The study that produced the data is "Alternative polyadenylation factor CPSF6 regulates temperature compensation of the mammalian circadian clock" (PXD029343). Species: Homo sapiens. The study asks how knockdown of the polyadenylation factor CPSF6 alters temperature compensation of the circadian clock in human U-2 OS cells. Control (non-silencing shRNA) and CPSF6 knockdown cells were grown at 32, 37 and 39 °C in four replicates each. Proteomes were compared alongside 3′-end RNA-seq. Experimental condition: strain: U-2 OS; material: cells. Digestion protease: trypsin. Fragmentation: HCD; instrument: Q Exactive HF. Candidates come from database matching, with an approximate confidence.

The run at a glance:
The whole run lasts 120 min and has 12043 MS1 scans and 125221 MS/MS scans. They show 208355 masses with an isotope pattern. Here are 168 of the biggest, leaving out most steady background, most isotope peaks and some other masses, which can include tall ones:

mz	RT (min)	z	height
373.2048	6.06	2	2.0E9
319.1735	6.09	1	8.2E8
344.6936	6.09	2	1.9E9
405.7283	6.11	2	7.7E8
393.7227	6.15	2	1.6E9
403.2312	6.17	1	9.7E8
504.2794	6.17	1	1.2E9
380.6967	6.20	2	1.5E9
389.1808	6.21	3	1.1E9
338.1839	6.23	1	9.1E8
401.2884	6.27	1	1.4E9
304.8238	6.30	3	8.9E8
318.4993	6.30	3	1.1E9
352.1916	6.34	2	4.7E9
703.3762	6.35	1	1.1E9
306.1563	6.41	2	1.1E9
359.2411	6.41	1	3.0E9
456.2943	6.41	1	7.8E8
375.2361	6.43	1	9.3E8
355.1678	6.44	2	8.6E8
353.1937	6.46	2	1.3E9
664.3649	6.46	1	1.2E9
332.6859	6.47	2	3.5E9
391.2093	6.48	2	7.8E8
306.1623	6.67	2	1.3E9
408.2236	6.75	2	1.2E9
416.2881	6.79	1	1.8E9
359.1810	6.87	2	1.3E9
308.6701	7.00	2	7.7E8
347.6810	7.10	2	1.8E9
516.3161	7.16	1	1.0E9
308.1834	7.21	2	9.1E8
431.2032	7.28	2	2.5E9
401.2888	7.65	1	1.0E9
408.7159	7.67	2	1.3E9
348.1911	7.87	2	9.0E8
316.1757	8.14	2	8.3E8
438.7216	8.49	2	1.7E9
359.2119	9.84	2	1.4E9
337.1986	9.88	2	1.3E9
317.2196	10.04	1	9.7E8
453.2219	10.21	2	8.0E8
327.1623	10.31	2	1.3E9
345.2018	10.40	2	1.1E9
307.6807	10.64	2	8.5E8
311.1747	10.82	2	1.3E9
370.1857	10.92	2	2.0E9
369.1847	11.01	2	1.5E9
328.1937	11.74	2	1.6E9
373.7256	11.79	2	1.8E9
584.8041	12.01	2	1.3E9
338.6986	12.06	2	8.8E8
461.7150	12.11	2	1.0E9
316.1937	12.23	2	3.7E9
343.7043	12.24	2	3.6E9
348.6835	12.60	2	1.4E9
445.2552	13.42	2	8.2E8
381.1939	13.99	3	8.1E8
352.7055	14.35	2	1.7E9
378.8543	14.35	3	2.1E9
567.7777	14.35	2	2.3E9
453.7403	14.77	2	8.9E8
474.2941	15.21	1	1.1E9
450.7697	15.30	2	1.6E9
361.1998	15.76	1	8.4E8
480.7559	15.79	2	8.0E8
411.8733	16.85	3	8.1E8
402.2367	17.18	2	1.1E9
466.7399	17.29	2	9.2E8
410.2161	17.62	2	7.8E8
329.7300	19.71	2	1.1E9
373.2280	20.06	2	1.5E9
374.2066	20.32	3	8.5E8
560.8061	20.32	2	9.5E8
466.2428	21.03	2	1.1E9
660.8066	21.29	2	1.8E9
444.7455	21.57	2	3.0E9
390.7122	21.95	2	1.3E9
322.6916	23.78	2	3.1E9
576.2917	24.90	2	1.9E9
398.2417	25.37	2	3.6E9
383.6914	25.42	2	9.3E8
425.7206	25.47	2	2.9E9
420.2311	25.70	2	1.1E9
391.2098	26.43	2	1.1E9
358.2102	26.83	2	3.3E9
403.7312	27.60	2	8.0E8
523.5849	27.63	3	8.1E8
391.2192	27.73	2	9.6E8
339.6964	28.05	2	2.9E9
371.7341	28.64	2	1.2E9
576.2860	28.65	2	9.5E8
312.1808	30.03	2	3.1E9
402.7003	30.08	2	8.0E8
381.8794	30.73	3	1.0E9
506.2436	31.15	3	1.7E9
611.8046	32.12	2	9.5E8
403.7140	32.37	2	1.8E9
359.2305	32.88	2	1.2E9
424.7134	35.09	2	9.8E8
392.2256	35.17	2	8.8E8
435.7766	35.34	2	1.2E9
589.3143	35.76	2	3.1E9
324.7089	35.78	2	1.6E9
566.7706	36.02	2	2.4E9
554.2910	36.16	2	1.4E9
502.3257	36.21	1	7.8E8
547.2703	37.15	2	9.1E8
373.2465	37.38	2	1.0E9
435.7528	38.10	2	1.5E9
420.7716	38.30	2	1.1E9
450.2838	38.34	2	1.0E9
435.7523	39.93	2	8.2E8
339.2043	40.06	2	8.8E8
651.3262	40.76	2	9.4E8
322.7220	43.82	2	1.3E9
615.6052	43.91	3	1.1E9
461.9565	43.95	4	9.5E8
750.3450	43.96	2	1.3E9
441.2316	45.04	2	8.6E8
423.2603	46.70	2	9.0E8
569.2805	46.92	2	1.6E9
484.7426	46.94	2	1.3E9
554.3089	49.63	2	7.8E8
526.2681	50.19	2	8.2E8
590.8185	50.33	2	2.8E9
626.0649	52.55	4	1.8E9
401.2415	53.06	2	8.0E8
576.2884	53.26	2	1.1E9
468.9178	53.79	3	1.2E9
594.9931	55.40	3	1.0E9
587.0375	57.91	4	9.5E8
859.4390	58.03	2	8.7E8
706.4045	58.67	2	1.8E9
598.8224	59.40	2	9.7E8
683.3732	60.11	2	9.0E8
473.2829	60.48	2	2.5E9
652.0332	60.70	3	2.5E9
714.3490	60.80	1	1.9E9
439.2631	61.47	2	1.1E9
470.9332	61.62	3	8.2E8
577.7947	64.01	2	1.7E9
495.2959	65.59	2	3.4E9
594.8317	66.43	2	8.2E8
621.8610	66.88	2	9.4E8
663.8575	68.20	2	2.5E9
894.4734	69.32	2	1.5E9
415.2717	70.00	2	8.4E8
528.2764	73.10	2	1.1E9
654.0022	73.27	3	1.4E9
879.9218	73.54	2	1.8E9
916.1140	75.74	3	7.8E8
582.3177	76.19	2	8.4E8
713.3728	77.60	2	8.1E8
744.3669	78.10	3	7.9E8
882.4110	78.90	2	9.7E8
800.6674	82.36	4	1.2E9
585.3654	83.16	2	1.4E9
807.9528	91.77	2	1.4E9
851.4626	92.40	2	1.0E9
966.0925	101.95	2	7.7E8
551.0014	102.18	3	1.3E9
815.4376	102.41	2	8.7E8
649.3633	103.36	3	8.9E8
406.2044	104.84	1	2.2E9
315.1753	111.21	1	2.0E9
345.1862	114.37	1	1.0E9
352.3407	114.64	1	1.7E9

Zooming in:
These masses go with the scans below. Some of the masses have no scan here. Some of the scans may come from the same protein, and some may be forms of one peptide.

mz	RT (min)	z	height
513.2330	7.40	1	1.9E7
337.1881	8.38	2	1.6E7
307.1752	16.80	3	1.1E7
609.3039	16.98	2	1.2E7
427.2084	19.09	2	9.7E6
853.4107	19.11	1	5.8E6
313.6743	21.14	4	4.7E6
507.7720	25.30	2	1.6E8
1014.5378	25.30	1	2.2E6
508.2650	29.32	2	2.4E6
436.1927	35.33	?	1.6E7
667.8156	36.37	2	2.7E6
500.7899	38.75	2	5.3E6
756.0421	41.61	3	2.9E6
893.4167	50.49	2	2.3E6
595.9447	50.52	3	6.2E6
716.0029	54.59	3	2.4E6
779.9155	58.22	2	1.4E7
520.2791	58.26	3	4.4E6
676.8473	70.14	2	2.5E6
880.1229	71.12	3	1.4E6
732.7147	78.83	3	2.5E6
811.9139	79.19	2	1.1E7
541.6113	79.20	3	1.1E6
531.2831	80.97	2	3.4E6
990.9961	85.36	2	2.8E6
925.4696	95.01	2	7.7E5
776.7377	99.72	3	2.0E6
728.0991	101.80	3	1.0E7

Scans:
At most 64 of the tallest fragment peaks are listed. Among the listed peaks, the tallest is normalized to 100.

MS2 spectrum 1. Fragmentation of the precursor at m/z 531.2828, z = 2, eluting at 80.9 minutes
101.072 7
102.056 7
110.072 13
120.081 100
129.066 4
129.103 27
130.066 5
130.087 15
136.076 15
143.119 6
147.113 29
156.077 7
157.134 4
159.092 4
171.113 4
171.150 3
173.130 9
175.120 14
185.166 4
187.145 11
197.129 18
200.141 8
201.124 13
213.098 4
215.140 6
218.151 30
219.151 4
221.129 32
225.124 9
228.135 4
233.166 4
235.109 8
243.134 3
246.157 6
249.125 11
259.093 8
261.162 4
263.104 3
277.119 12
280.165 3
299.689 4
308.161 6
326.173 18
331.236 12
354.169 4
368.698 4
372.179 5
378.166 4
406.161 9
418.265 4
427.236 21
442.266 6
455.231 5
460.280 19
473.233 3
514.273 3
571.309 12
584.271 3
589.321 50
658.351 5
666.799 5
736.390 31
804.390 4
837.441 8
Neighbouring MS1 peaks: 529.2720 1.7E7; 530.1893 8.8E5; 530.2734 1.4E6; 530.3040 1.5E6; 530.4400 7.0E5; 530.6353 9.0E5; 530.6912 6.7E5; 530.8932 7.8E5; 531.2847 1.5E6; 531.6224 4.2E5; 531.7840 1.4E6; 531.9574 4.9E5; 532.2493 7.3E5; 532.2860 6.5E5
Marked peaks:
147.113 → y1 +K
218.151 → y2 +A
331.236 → y3 +I
460.280 → y4 +E
589.321 → y5 +E
736.390 → y6 +F
368.698 → y6++
837.441 → y7 +T
225.124 → b2 +(pyro)-QL
326.173 → b3 +T
129.103 → y1-H2O
130.087 → y1-NH3
200.141 → y2-H2O
201.124 → y2-NH3
442.266 → y4-H2O
571.309 → y5-H2O
308.161 → b3-H2O
455.231 → b4-H2O
584.271 → b5-H2O
197.129 → a2
187.145 → internal-LT-CO
215.140 → internal-LT
221.129 → internal-TF-CO
243.134 → internal-EI
249.125 → internal-TF
259.093 → internal-EE
277.119 → internal-FE
354.169 → internal-EEI-H2O
372.179 → internal-EEI
378.166 → internal-TFE
406.161 → internal-FEE
101.072 → Q immonium
102.056 → E immonium
120.081 → F immonium
Peptide call: (pyro)-QLTFEEIAK (confident)

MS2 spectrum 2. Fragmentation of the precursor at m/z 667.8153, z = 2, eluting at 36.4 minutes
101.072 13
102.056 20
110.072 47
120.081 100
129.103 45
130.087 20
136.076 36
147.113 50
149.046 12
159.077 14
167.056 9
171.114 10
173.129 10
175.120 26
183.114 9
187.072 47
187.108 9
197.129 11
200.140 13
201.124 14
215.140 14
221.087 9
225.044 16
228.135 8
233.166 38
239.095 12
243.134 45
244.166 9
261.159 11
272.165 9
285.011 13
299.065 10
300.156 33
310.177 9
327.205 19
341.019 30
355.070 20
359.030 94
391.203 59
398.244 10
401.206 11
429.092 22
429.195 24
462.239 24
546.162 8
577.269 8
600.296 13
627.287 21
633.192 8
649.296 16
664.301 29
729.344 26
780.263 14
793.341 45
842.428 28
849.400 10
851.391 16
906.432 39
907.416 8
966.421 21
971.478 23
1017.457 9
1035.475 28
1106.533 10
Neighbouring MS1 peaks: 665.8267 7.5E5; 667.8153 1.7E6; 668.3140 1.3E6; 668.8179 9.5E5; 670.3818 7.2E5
Marked peaks:
147.113 → y1 +K
391.203 → y3 +PM(ox)
462.239 → y4 +A
577.269 → y5 +D
664.301 → y6 +S
793.341 → y7 +E
906.432 → y8 +I
1035.475 → y9 +E
187.072 → b2 +GE
300.156 → b3 +I
429.195 → b4 +E
129.103 → y1-H2O
130.087 → y1-NH3
327.205 → y3-CH4SO
398.244 → y4-CH4SO
729.344 → y7-CH4SO
842.428 → y8-CH4SO
971.478 → y9-CH4SO
1017.457 → y9-H2O
159.077 → a2
272.165 → a3
401.206 → a4
102.056 → E immonium
Peptide call: GEIEIESDAPM(ox)K (confident)

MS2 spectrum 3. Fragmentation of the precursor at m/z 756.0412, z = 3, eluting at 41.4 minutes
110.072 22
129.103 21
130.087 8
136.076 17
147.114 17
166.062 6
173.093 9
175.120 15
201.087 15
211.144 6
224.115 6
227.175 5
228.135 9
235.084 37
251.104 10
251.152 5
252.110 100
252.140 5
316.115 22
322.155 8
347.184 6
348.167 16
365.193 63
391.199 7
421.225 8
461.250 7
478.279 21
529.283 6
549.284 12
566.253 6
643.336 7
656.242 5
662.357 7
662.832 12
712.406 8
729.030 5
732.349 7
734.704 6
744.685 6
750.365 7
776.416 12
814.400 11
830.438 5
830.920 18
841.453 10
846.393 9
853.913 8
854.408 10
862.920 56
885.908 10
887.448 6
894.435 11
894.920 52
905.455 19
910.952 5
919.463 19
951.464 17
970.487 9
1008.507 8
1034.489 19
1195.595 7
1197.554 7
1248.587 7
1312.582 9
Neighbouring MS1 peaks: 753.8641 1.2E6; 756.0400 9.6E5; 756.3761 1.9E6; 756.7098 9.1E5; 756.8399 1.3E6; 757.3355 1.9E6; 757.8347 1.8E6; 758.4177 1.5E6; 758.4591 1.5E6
Marked peaks:
147.114 → y1 +K
566.253 → y5
894.435 → y8 +SLQ
1195.595 → y11 +STI
846.393 → y15++
894.920 → y16++ +P
951.464 → y17++ +L
252.110 → b2 +NH
365.193 → b3 +I
478.279 → b4 +L
129.103 → y1-H2O
130.087 → y1-NH3
173.093 → y3-NH3++
830.438 → y8-CH4SO
814.400 → y15-CH4SO++
862.920 → y16-CH4SO++
885.908 → y16-H2O++
919.463 → y17-CH4SO++
235.084 → b2-NH3
347.184 → b3-H2O
348.167 → b3-NH3
461.250 → b4-NH3
224.115 → a2
734.704 → p-CH4SO+++
750.365 → p-NH3+++
211.144 → internal-LP
227.175 → internal-IL
251.152 → internal-HI
110.072 → H immonium
Peptide call: NHILPPM(ox)DHSTISLQM(ox)GTNK (probable)
Another precursor seems to contribute: AEDYEENLQVM(ox)R, charge 2, m/z 756.83; its peaks: y1 175.120, b2 201.087, b3 316.115, y2 322.155, y3 421.225, y4 549.284, y6 776.416, y7 905.455, y9 1197.554, y10 1312.582

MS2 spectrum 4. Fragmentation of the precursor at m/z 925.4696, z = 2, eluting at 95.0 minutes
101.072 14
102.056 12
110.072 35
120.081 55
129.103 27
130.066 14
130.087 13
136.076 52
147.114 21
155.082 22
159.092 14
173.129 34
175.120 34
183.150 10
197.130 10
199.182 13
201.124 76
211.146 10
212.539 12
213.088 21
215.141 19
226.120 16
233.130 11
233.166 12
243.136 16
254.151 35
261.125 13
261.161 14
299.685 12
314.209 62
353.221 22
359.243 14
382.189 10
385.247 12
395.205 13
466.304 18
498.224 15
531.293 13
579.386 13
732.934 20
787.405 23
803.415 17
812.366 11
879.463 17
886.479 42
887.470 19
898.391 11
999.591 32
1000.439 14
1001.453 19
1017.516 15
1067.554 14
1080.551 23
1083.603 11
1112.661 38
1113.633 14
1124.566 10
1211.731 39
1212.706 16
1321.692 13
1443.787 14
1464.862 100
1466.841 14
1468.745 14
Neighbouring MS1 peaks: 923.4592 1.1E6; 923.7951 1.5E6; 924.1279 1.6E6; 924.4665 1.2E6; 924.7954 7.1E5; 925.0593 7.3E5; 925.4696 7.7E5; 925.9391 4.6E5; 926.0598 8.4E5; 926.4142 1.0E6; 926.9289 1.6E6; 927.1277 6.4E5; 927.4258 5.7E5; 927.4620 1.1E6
Marked peaks:
175.120 → y1 +R
1080.551 → y9
1321.692 → y11 +QI
803.415 → y13++ +HF
382.189 → b3 +PFH
101.072 → Q immonium
102.056 → E immonium
110.072 → H immonium
120.081 → F immonium
Peptide call: PFHFQISNPEFAFLR (likely)

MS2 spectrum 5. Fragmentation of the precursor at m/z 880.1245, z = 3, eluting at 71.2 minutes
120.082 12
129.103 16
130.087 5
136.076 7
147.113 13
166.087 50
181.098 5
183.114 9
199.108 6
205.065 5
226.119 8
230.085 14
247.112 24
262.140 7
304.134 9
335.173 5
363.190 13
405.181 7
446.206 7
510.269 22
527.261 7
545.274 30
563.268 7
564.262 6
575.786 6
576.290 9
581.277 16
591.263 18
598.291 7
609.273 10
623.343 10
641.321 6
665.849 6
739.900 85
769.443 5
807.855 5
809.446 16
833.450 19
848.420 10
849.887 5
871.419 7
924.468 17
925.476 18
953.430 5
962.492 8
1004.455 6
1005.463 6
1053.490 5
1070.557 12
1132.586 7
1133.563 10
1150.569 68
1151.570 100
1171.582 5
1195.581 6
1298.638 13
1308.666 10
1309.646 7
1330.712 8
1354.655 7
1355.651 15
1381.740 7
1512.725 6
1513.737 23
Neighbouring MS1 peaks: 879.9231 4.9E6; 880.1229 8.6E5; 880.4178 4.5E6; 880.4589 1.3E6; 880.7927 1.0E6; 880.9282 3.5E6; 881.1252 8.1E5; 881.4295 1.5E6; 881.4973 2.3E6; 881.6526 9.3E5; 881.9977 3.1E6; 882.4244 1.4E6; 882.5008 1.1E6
Marked peaks:
147.113 → y1 +K
833.450 → y7
962.492 → y8 +E
1132.586 → y10 +AV
1330.712 → y12 +PT
665.849 → y12++
1195.581 → b10
598.291 → b10++
1308.666 → b11 +L
129.103 → y1-H2O
130.087 → y1-NH3
226.119 → b2-NH3
Peptide call: NKPQQNLQEDLPTAVEPLM(ox)EVTK (probable)

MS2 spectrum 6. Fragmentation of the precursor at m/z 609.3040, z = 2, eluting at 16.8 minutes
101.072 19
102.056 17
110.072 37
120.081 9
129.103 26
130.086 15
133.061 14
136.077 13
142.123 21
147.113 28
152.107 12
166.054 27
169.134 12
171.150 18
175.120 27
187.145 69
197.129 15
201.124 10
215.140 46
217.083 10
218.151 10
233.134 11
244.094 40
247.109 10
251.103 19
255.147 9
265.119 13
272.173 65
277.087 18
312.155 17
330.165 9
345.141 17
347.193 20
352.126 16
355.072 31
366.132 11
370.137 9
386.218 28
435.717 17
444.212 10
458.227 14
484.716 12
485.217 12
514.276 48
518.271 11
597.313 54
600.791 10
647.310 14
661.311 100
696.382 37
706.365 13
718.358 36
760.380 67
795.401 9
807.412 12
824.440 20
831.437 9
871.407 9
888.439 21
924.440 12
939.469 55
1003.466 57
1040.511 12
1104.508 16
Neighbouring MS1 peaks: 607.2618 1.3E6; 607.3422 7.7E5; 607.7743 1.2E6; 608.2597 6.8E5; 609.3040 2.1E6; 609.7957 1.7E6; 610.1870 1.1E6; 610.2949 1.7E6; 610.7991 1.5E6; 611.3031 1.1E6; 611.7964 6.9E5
Marked peaks:
175.120 → y1 +R
272.173 → y2 +P
386.218 → y3 +N
514.276 → y4 +Q
661.311 → y5 +M(ox)
760.380 → y6 +V
888.439 → y7 +Q
1003.466 → y8 +D
1104.508 → y9 +T
215.140 → b2 +LT
330.165 → b3 +D
458.227 → b4 +Q
255.147 → y2-NH3
597.313 → y5-CH4SO
696.382 → y6-CH4SO
824.440 → y7-CH4SO
871.407 → y7-NH3
939.469 → y8-CH4SO
1040.511 → y9-CH4SO
197.129 → b2-H2O
312.155 → b3-H2O
187.145 → a2
600.791 → p-NH3++
217.083 → internal-TD
345.141 → internal-TDQ
444.212 → internal-TDQV
101.072 → Q immonium
Peptide call: LTDQVM(ox)QNPR (confident)
Another precursor seems to contribute: EGGGSLAEYHAK, charge 2, m/z 609.79; its peaks: y1 147.113, y2 218.151, b3 244.094, y4 518.271, y6 718.358, y7 831.437

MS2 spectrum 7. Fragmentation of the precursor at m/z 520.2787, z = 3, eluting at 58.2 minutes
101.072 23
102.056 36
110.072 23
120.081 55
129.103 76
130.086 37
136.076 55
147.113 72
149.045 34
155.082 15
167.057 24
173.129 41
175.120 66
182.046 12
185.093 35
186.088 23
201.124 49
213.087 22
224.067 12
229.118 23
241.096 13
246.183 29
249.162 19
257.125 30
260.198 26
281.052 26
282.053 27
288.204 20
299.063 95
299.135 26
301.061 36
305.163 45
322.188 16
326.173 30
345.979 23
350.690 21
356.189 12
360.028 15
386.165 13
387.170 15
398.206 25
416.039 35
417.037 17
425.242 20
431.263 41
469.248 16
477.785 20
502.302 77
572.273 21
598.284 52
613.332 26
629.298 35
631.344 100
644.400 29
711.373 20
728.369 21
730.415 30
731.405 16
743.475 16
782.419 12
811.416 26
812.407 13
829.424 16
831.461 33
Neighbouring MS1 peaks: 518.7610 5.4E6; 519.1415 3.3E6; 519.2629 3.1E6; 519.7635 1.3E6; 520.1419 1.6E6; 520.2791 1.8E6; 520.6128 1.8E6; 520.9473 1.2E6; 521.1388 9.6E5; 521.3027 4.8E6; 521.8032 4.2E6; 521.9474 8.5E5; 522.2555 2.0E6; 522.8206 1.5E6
Marked peaks:
147.113 → y1 +K
246.183 → y2 +V
431.263 → y4 +GQ
502.302 → y5 +A
631.344 → y6 +E
730.415 → y7 +V
831.461 → y8 +T
213.087 → b2 +DP
326.173 → b3 +I
425.242 → b4 +V
572.273 → b5 +M(ox)
629.298 → b6 +G
728.369 → b7 +V
829.424 → b8 +T
129.103 → y1-H2O
130.086 → y1-NH3
613.332 → y6-H2O
185.093 → a2
257.125 → internal-AGQ
101.072 → Q immonium
102.056 → E immonium
Peptide call: DPIVM(ox)GVTVEAGQVK (confident)

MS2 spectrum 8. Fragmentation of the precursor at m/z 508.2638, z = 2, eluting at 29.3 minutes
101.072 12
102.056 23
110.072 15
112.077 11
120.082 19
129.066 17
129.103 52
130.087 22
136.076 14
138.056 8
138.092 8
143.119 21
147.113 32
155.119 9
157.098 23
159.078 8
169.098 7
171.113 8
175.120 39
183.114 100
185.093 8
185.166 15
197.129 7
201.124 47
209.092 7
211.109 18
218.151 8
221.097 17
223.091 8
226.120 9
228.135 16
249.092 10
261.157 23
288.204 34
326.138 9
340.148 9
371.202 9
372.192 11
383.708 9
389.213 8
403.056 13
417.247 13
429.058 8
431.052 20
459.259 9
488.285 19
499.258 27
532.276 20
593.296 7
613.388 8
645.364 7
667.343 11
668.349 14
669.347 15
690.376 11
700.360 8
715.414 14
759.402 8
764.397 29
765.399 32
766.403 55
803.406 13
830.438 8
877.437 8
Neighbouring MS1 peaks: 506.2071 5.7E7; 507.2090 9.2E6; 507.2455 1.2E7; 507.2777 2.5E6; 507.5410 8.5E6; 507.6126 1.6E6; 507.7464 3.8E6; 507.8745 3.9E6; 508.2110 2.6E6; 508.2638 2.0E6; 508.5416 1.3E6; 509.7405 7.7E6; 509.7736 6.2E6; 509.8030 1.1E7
Marked peaks:
175.120 → y1 +R
288.204 → y2 +I
417.247 → y3 +E
532.276 → y4 +N(deam)
645.364 → y5 +I
759.402 → y6 +N
830.438 → y7 +A
371.202 → y6-H2O++
101.072 → a1
499.258 → p-H2O++
102.056 → E immonium
Peptide call: QGANIN(deam)EIR (confident)

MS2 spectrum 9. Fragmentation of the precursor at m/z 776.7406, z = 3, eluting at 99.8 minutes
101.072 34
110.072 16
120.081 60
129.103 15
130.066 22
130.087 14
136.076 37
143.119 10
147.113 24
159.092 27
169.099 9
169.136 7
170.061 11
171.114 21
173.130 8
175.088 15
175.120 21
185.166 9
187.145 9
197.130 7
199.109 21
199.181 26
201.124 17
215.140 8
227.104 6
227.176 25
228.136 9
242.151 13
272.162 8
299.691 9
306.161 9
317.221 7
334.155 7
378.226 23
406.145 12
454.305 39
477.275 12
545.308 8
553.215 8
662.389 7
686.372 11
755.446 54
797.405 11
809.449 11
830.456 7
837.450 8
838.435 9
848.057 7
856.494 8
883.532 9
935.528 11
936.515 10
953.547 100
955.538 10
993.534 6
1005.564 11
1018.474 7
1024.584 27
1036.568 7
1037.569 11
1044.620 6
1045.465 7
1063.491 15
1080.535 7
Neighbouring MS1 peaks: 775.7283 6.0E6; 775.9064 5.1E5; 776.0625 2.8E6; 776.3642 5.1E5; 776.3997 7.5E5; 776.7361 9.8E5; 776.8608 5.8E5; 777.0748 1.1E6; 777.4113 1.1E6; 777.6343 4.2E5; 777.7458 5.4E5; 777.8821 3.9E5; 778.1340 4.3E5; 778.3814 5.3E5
Marked peaks:
175.120 → y1 +R
545.308 → y4 +QIE
755.446 → y6 +PL
378.226 → y6++
856.494 → y7 +T
953.547 → y8 +P
477.275 → y8++
1024.584 → y9 +A
171.114 → b2 +GL
272.162 → b3 +T
1063.491 → b9
935.528 → y8-H2O
936.515 → y8-NH3
1045.465 → b9-H2O
143.119 → a2
101.072 → Q immonium
159.092 → W immonium
Peptide call: GLTWLM(ox)EDTLQAPTPLQIER (probable)

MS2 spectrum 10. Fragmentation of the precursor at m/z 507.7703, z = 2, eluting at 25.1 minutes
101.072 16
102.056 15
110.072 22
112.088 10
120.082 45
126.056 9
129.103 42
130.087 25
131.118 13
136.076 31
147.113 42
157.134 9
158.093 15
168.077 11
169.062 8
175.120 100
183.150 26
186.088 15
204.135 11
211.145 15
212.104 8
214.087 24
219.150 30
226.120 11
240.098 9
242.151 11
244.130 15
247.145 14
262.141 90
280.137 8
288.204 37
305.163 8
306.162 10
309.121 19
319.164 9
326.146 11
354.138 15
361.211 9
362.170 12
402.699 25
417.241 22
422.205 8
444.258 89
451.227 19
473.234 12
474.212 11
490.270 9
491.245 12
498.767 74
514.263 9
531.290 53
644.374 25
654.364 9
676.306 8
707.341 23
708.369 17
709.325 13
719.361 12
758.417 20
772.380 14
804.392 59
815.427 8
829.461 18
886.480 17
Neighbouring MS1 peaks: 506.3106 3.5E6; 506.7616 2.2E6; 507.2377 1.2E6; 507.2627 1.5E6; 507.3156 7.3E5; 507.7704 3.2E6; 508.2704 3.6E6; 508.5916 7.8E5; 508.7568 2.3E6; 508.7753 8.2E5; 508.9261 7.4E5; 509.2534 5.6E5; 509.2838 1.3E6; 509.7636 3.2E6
Relative to scan 8, this peptide measures about 0.99 Da lighter. The peaks in common include scan 8's y1 and y2. Moved by the same mass: scan 8's y4 to 531.290, y5 to 644.374, y6 to 758.417, y7 to 829.461.
Marked peaks:
175.120 → y1 +R
288.204 → y2 +I
531.290 → y4 +NE
644.374 → y5 +I
758.417 → y6 +N
829.461 → y7 +A
886.480 → y8 +G
186.088 → b2 +QG
514.263 → y4-NH3
168.077 → b2-H2O
169.062 → b2-NH3
240.098 → b3-NH3
709.325 → b7-H2O
101.072 → a1
158.093 → a2
498.767 → p-H2O++
102.056 → E immonium
112.088 → R-NH3 immonium
Peptide call: QGANINEIR (confident)

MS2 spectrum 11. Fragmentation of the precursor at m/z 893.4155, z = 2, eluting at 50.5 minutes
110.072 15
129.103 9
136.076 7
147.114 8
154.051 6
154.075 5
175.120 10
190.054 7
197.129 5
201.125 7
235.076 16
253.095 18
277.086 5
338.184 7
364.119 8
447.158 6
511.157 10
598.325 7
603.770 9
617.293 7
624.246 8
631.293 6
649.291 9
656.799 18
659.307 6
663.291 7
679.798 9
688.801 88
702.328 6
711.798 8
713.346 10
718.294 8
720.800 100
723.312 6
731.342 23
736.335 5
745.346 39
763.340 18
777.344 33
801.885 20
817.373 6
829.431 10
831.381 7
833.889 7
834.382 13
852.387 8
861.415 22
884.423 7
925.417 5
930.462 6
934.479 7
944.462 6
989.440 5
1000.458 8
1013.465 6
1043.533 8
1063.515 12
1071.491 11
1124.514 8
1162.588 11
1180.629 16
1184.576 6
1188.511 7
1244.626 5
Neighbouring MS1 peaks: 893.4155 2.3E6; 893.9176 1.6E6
Marked peaks:
598.325 → y5
934.479 → y8 +HQA
1063.515 → y9 +E
1162.588 → y10 +V
235.076 → b2 +SM(ox)
364.119 → b3 +E
511.157 → b4 +M(ox)
624.246 → b5 +L
723.312 → b6 +V
1188.511 → b10
663.291 → b11++ +H
720.800 → b12++ +D
777.344 → b13++ +I
833.889 → b14++ +L
447.158 → b4-CH4SO
659.307 → b6-CH4SO
925.417 → b8-CH4SO
1124.514 → b10-CH4SO
711.798 → b12-H2O++
861.415 → p-CH4SO++
884.423 → p-H2O++
110.072 → H immonium
Peptide call: SM(ox)EM(ox)LVEHQAHDILT (confident)

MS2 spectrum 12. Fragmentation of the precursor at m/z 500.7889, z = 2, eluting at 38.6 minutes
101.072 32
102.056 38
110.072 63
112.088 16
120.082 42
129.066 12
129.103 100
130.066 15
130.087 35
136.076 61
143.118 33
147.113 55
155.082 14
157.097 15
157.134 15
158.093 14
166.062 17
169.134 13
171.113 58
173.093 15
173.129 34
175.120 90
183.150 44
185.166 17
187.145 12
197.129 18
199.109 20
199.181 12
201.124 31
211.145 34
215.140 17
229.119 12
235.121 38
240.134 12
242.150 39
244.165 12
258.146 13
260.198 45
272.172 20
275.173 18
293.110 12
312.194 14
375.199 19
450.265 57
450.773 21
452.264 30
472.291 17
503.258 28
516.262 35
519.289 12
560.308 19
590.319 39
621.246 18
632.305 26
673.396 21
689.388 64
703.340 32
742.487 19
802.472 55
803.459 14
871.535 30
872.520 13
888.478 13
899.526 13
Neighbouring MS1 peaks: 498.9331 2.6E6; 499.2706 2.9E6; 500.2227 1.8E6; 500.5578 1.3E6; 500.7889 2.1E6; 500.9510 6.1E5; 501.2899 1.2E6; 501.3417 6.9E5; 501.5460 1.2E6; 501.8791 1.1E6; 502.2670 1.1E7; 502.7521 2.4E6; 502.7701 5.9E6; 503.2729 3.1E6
Marked peaks:
147.113 → y1 +K
260.198 → y2 +L
590.319 → y5 +NES
689.388 → y6 +V
802.472 → y7 +L
899.526 → y8 +P
450.265 → y8++
199.109 → b2 +TP
312.194 → b3 +L
129.103 → y1-H2O
130.087 → y1-NH3
171.113 → a2
102.056 → E immonium
Peptide call: TPLVNESLK (confident)

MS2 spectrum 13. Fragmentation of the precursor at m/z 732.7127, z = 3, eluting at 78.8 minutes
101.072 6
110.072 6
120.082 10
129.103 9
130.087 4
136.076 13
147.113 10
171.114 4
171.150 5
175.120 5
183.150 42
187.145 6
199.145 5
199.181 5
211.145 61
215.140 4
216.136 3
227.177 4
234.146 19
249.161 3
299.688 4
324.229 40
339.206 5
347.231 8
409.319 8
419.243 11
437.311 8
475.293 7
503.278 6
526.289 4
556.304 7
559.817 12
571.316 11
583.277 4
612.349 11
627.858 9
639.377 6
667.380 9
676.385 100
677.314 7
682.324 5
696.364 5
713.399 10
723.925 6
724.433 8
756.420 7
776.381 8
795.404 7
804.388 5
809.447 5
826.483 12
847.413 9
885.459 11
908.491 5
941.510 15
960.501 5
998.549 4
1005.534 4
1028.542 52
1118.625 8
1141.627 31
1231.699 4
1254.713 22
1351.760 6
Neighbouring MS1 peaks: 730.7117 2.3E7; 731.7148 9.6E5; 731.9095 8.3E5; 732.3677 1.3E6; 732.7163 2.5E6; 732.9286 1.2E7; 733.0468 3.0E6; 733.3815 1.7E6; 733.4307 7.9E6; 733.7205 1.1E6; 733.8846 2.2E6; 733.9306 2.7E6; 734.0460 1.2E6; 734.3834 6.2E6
Marked peaks:
175.120 → y1 +R
419.243 → y3 +PF
556.304 → y4 +H
756.420 → y6 +TV
885.459 → y7 +E
998.549 → y8 +I
211.145 → b2 +PL
339.206 → b3 +Q
583.277 → b5 +ED
696.364 → b6 +I
809.447 → b7 +L
183.150 → a2
101.072 → Q immonium
110.072 → H immonium
120.082 → F immonium
Peptide call: PLQEDILM(ox)QNIETVHPFR (confident)

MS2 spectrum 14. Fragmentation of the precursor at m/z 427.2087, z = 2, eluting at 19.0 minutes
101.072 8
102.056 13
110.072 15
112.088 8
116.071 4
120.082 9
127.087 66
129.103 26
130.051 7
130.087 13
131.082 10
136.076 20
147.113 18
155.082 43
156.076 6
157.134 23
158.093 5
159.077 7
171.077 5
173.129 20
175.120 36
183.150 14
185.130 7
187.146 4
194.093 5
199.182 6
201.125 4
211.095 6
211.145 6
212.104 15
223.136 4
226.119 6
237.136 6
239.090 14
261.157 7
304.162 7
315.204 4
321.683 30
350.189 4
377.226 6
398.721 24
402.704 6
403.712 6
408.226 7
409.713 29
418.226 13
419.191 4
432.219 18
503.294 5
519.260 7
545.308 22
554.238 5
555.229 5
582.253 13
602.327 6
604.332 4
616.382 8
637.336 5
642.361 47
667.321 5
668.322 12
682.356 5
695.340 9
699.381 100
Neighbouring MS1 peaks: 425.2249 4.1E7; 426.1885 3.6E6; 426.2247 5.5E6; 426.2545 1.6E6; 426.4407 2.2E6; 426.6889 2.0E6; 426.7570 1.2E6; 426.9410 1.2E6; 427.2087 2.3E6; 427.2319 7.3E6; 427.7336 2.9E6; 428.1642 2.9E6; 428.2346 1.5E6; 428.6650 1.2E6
Marked peaks:
147.113 → y1 +K
261.157 → y2 +N
408.226 → y3 +F
637.336 → y5 +TQ
130.051 → b1 +(ac)-S
129.103 → y1-H2O
130.087 → y1-NH3
519.260 → y4-NH3
102.056 → a1
101.072 → Q immonium
120.082 → F immonium
Peptide call: (ac)-SSTQFNK (probable)

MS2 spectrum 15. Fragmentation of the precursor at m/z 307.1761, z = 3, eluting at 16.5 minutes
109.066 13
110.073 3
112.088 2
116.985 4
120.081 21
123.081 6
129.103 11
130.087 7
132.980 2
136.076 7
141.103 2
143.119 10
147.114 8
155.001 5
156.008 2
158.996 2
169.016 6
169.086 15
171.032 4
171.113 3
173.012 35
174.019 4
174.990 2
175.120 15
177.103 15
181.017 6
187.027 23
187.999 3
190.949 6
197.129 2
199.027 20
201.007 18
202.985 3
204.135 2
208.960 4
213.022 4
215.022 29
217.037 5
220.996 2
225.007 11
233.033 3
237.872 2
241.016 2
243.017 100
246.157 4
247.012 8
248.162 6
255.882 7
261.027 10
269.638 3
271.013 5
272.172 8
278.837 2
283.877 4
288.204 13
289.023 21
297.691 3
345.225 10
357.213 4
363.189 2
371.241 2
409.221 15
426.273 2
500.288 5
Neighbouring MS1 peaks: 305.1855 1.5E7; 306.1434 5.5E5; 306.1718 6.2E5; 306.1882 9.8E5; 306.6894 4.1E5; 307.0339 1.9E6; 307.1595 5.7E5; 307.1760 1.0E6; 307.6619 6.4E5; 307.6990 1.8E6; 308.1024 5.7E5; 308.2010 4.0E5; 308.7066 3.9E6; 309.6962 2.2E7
Marked peaks:
147.114 → y1 +K
248.162 → y2 +T
363.189 → y3 +D
357.213 → b3 +KLD
129.103 → y1-H2O
130.087 → y1-NH3
Peptide call: KLDLSDTK (probable)

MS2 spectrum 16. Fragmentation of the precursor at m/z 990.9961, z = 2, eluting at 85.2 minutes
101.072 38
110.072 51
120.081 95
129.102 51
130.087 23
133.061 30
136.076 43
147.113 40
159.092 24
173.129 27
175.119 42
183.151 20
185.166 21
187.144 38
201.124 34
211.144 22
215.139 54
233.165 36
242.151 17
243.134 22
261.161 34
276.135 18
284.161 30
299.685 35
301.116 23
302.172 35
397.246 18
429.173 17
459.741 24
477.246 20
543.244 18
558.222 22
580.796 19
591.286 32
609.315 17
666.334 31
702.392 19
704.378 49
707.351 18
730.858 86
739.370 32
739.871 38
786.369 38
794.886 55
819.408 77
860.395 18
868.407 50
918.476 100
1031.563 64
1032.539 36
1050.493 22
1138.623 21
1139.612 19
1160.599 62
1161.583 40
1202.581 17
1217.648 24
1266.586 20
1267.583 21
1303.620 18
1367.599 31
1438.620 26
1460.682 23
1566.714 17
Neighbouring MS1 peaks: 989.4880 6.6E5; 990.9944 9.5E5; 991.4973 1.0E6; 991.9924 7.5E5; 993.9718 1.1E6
Marked peaks:
147.113 → y1 +K
707.351 → y5
1050.493 → y8 +DEV
1266.586 → y10 +SE
1367.599 → y11 +T
1566.714 → y13 +QA
215.139 → b2 +TL
302.172 → b3 +S
129.102 → y1-H2O
130.087 → y1-NH3
1303.620 → y11-CH4SO
284.161 → b3-H2O
397.246 → b4-H2O
187.144 → a2
101.072 → Q immonium
159.092 → W immonium
1267.583 → y10 isotope
Peptide call: TLSLQATSEDEVNM(ox)WIK (probable)

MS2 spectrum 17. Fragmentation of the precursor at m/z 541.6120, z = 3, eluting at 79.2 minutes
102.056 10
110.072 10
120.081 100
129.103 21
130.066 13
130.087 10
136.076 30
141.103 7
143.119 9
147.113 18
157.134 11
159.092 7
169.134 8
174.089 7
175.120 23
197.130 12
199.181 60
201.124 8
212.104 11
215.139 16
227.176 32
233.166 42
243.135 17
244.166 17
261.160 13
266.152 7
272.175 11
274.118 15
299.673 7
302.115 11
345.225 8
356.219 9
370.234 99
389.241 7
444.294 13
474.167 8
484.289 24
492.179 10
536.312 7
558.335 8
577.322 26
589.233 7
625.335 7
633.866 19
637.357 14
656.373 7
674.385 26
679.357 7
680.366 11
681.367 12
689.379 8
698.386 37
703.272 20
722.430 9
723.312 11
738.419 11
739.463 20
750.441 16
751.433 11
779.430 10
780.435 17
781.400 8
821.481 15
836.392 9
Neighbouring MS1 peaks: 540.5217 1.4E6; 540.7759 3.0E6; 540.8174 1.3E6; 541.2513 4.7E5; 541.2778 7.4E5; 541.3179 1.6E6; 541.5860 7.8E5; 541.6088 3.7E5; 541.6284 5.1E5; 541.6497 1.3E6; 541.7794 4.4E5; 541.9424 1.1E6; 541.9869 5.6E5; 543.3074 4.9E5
Marked peaks:
147.113 → y1 +K
389.241 → y3 +LE
536.312 → y4 +F
637.357 → y5 +T
750.441 → y6 +L
821.481 → y7 +A
492.179 → b4
589.233 → b5 +P
703.272 → b6 +N
129.103 → y1-H2O
130.087 → y1-NH3
130.066 → y2-NH3++
212.104 → b2-CH4SO
474.167 → b4-H2O
102.056 → E immonium
120.081 → F immonium
Peptide call: QM(ox)TDPNVALTFLEK (confident)

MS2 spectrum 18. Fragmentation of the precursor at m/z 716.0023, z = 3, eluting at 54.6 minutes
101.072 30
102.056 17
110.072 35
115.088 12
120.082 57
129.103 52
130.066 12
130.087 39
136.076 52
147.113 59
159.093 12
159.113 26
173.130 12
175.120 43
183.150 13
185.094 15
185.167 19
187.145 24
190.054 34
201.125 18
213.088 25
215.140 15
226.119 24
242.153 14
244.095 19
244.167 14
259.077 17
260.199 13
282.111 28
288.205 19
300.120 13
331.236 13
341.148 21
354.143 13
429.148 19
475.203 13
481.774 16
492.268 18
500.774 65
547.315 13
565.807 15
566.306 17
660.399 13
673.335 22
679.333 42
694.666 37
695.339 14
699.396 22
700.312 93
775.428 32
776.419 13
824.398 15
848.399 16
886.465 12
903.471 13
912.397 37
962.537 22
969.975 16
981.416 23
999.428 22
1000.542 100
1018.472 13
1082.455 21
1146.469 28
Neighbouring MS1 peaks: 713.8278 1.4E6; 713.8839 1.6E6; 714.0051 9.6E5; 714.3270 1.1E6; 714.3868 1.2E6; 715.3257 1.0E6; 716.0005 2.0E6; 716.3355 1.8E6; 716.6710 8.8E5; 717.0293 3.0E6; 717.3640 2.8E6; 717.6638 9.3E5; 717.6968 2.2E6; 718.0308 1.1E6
Marked peaks:
147.113 → y1 +K
260.199 → y2 +L
331.236 → y3 +A
547.315 → y5 +SE
660.399 → y6 +L
775.428 → y7 +D
1000.542 → y9 +PQ
500.774 → y9++
190.054 → b1 +(ac)-M(ox)
475.203 → b3 +ER
700.312 → b5 +PQ
912.397 → b7 +PD
999.428 → b8 +S
1146.469 → b9 +M(ox)
129.103 → y1-H2O
130.087 → y1-NH3
886.465 → y8-NH3
969.975 → y17-H2O++
848.399 → b7-CH4SO
981.416 → b8-H2O
282.111 → internal-PDS-H2O
300.120 → internal-PDS
341.148 → internal-QPD
101.072 → Q immonium
102.056 → E immonium
Peptide call: (ac)-M(ox)ERPQPDSM(ox)PQDLSEALK (confident)

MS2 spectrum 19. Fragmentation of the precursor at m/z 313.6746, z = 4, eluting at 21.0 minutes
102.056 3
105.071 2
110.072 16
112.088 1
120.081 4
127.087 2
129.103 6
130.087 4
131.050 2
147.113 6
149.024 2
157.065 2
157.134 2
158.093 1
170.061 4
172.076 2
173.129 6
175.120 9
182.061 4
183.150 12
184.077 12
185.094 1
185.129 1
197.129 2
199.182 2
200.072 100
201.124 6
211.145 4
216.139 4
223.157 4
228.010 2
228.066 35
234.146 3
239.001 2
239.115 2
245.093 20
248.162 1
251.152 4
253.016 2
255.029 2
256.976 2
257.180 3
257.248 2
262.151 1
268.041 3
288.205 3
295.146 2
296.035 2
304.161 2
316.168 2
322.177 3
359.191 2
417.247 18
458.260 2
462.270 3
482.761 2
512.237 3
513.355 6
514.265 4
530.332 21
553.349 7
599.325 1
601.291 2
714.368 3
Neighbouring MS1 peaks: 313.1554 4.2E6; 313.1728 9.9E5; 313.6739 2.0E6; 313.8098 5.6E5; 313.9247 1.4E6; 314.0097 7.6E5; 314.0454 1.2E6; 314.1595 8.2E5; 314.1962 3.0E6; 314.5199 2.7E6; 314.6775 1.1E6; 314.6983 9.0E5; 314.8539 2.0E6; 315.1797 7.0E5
Marked peaks:
147.113 → y1 +K
248.162 → y2 +T
514.265 → y4 +HE
601.291 → y5 +S
714.368 → y6 +L
482.761 → y8++ +HL
322.177 → y8+++
129.103 → y1-H2O
130.087 → y1-NH3
359.191 → y3-H2O
102.056 → E immonium
110.072 → H immonium
Peptide call: SSLHLLSHETK (probable)

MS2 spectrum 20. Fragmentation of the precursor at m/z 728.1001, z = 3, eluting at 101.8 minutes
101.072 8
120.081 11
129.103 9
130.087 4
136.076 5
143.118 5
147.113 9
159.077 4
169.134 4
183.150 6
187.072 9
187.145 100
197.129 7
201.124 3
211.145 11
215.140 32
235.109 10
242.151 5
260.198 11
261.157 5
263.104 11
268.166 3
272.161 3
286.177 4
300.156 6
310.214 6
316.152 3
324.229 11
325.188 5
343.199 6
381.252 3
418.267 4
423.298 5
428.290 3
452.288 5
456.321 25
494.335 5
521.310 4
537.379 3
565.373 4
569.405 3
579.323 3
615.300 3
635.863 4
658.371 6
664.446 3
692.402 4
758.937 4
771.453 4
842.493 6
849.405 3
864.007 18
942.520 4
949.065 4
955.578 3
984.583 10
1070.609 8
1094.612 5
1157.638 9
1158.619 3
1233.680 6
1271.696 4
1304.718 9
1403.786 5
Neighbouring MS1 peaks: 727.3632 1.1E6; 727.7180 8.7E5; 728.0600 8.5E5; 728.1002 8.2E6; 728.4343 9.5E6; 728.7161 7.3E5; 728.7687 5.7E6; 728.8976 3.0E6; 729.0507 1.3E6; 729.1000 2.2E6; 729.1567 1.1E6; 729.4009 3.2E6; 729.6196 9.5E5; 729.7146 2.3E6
Marked peaks:
147.113 → y1 +K
260.198 → y2 +L
456.321 → y4 +PV
569.405 → y5 +I
942.520 → y8 +EDE
1070.609 → y9 +K
1233.680 → y10 +Y
1304.718 → y11 +A
1403.786 → y12 +V
758.937 → y13++ +L
864.007 → y15++ +PL
949.065 → y17++ +GL
984.583 → y18++ +A
215.140 → b2 +TL
286.177 → b3 +A
343.199 → b4 +G
129.103 → y1-H2O
130.087 → y1-NH3
197.129 → b2-H2O
268.166 → b3-H2O
325.188 → b4-H2O
187.145 → a2
183.150 → internal-LP-CO
211.145 → internal-LP
235.109 → internal-AY
242.151 → internal-LAG
310.214 → internal-IPV
324.229 → internal-LPL
381.252 → internal-GLPL
423.298 → internal-PLLV
494.335 → internal-PLLVA
136.076 → Y immonium
Peptide call: TLAGLPLLVAYKEDEIPVLK (confident)

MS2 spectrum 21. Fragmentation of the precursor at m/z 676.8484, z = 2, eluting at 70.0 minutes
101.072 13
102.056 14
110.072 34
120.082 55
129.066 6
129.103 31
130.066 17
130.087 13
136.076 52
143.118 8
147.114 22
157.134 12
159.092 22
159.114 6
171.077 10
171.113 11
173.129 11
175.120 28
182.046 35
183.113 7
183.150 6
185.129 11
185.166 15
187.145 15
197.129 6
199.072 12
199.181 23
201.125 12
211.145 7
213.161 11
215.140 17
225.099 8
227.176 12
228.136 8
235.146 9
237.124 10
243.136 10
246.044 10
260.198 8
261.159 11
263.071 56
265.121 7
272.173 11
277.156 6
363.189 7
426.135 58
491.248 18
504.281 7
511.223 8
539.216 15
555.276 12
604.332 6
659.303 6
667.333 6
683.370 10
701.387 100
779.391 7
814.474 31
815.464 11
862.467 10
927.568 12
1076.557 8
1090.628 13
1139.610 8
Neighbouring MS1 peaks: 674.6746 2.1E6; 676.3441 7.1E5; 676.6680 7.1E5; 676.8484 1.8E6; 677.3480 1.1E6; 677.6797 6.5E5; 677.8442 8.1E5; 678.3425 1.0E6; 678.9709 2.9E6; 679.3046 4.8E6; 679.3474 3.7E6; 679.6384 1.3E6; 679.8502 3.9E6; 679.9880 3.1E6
Marked peaks:
147.114 → y1 +K
363.189 → y3 +TD
491.248 → y5 +GA
604.332 → y6 +L
701.387 → y7 +P
814.474 → y8 +I
1090.628 → y10 +YL
263.071 → b2 +DM(ox)
426.135 → b3 +Y
539.216 → b4 +L
129.103 → y1-H2O
130.087 → y1-NH3
683.370 → y7-H2O
199.072 → b2-CH4SO
511.223 → a4
555.276 → internal-PLGATD
136.076 → Y immonium
Peptide call: DM(ox)YLIPLGATDK (confident)

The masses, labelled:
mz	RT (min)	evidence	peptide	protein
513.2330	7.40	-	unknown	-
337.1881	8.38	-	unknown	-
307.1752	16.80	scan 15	KLDLSDTK	RDH11 (or a close relative)
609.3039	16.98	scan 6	LTDQVM(ox)QNPR	NAP1L4
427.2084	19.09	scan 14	(ac)-SSTQFNK	CNN2
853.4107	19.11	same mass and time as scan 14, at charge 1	(ac)-SSTQFNK	CNN2
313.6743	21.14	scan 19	SSLHLLSHETK	CEP43
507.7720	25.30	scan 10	QGANINEIR	PCBP1
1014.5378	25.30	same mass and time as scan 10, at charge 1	QGANINEIR	PCBP1
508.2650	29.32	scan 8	QGANIN(deam)EIR	PCBP1
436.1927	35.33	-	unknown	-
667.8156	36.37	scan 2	GEIEIESDAPM(ox)K	PHF3
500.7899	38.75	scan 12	TPLVNESLK	CEP43
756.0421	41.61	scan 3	NHILPPM(ox)DHSTISLQM(ox)GTNK	CNN2
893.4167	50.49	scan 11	SM(ox)EM(ox)LVEHQAHDILT	PSMD13
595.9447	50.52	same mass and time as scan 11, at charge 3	SM(ox)EM(ox)LVEHQAHDILT	PSMD13
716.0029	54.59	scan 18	(ac)-M(ox)ERPQPDSM(ox)PQDLSEALK	HMOX1
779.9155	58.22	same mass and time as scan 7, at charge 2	DPIVM(ox)GVTVEAGQVK	EIF5B
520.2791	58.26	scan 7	DPIVM(ox)GVTVEAGQVK	EIF5B
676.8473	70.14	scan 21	DM(ox)YLIPLGATDK	PHF3
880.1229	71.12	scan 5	NKPQQNLQEDLPTAVEPLM(ox)EVTK	PHF3
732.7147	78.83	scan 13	PLQEDILM(ox)QNIETVHPFR	PHF3
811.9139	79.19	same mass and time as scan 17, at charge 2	QM(ox)TDPNVALTFLEK	PSMD13
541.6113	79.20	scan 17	QM(ox)TDPNVALTFLEK	PSMD13
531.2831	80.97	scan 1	(pyro)-QLTFEEIAK	PSMD13
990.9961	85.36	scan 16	TLSLQATSEDEVNM(ox)WIK	PLCG1
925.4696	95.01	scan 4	PFHFQISNPEFAFLR (uncertain)	PLCG1, if the peptide is right
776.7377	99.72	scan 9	GLTWLM(ox)EDTLQAPTPLQIER	PLCG1
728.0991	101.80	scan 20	TLAGLPLLVAYKEDEIPVLK	EIF5B

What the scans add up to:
- Scans 1, 11 and 17: 3 peptides of 26S proteasome non-ATPase regulatory subunit 13 (PSMD13, Q9UNM6). These scans cover residues 86-99, 290-298 and 362-376 of its 376 residues.
- Scans 2, 5, 13 and 21: 4 peptides of PHD finger protein 3 (PHF3, Q92576). These scans cover residues 1057-1068, 1310-1321, 1411-1433 and 1738-1755 of its 2039 residues.
- Scans 3 and 14: 2 peptides of Calponin-2 (CNN2, Q99439). These scans cover residues 2-8 and 195-214 of its 309 residues.
- Scans 7 and 20: 2 peptides of Eukaryotic translation initiation factor 5B (EIF5B, O60841). These scans cover residues 941-960 and 1106-1120 of its 1220 residues.
- Scans 9 and 16: 2 peptides of 1-phosphatidylinositol 4,5-bisphosphate phosphodiesterase gamma-1 (PLCG1, P19174). These scans cover residues 119-155 of its 1290 residues. Scan 4 may belong here too.
- Scans 12 and 19: 2 peptides of Centrosomal protein 43 (CEP43, O95684). These scans cover residues 55-63 and 215-225 of its 399 residues.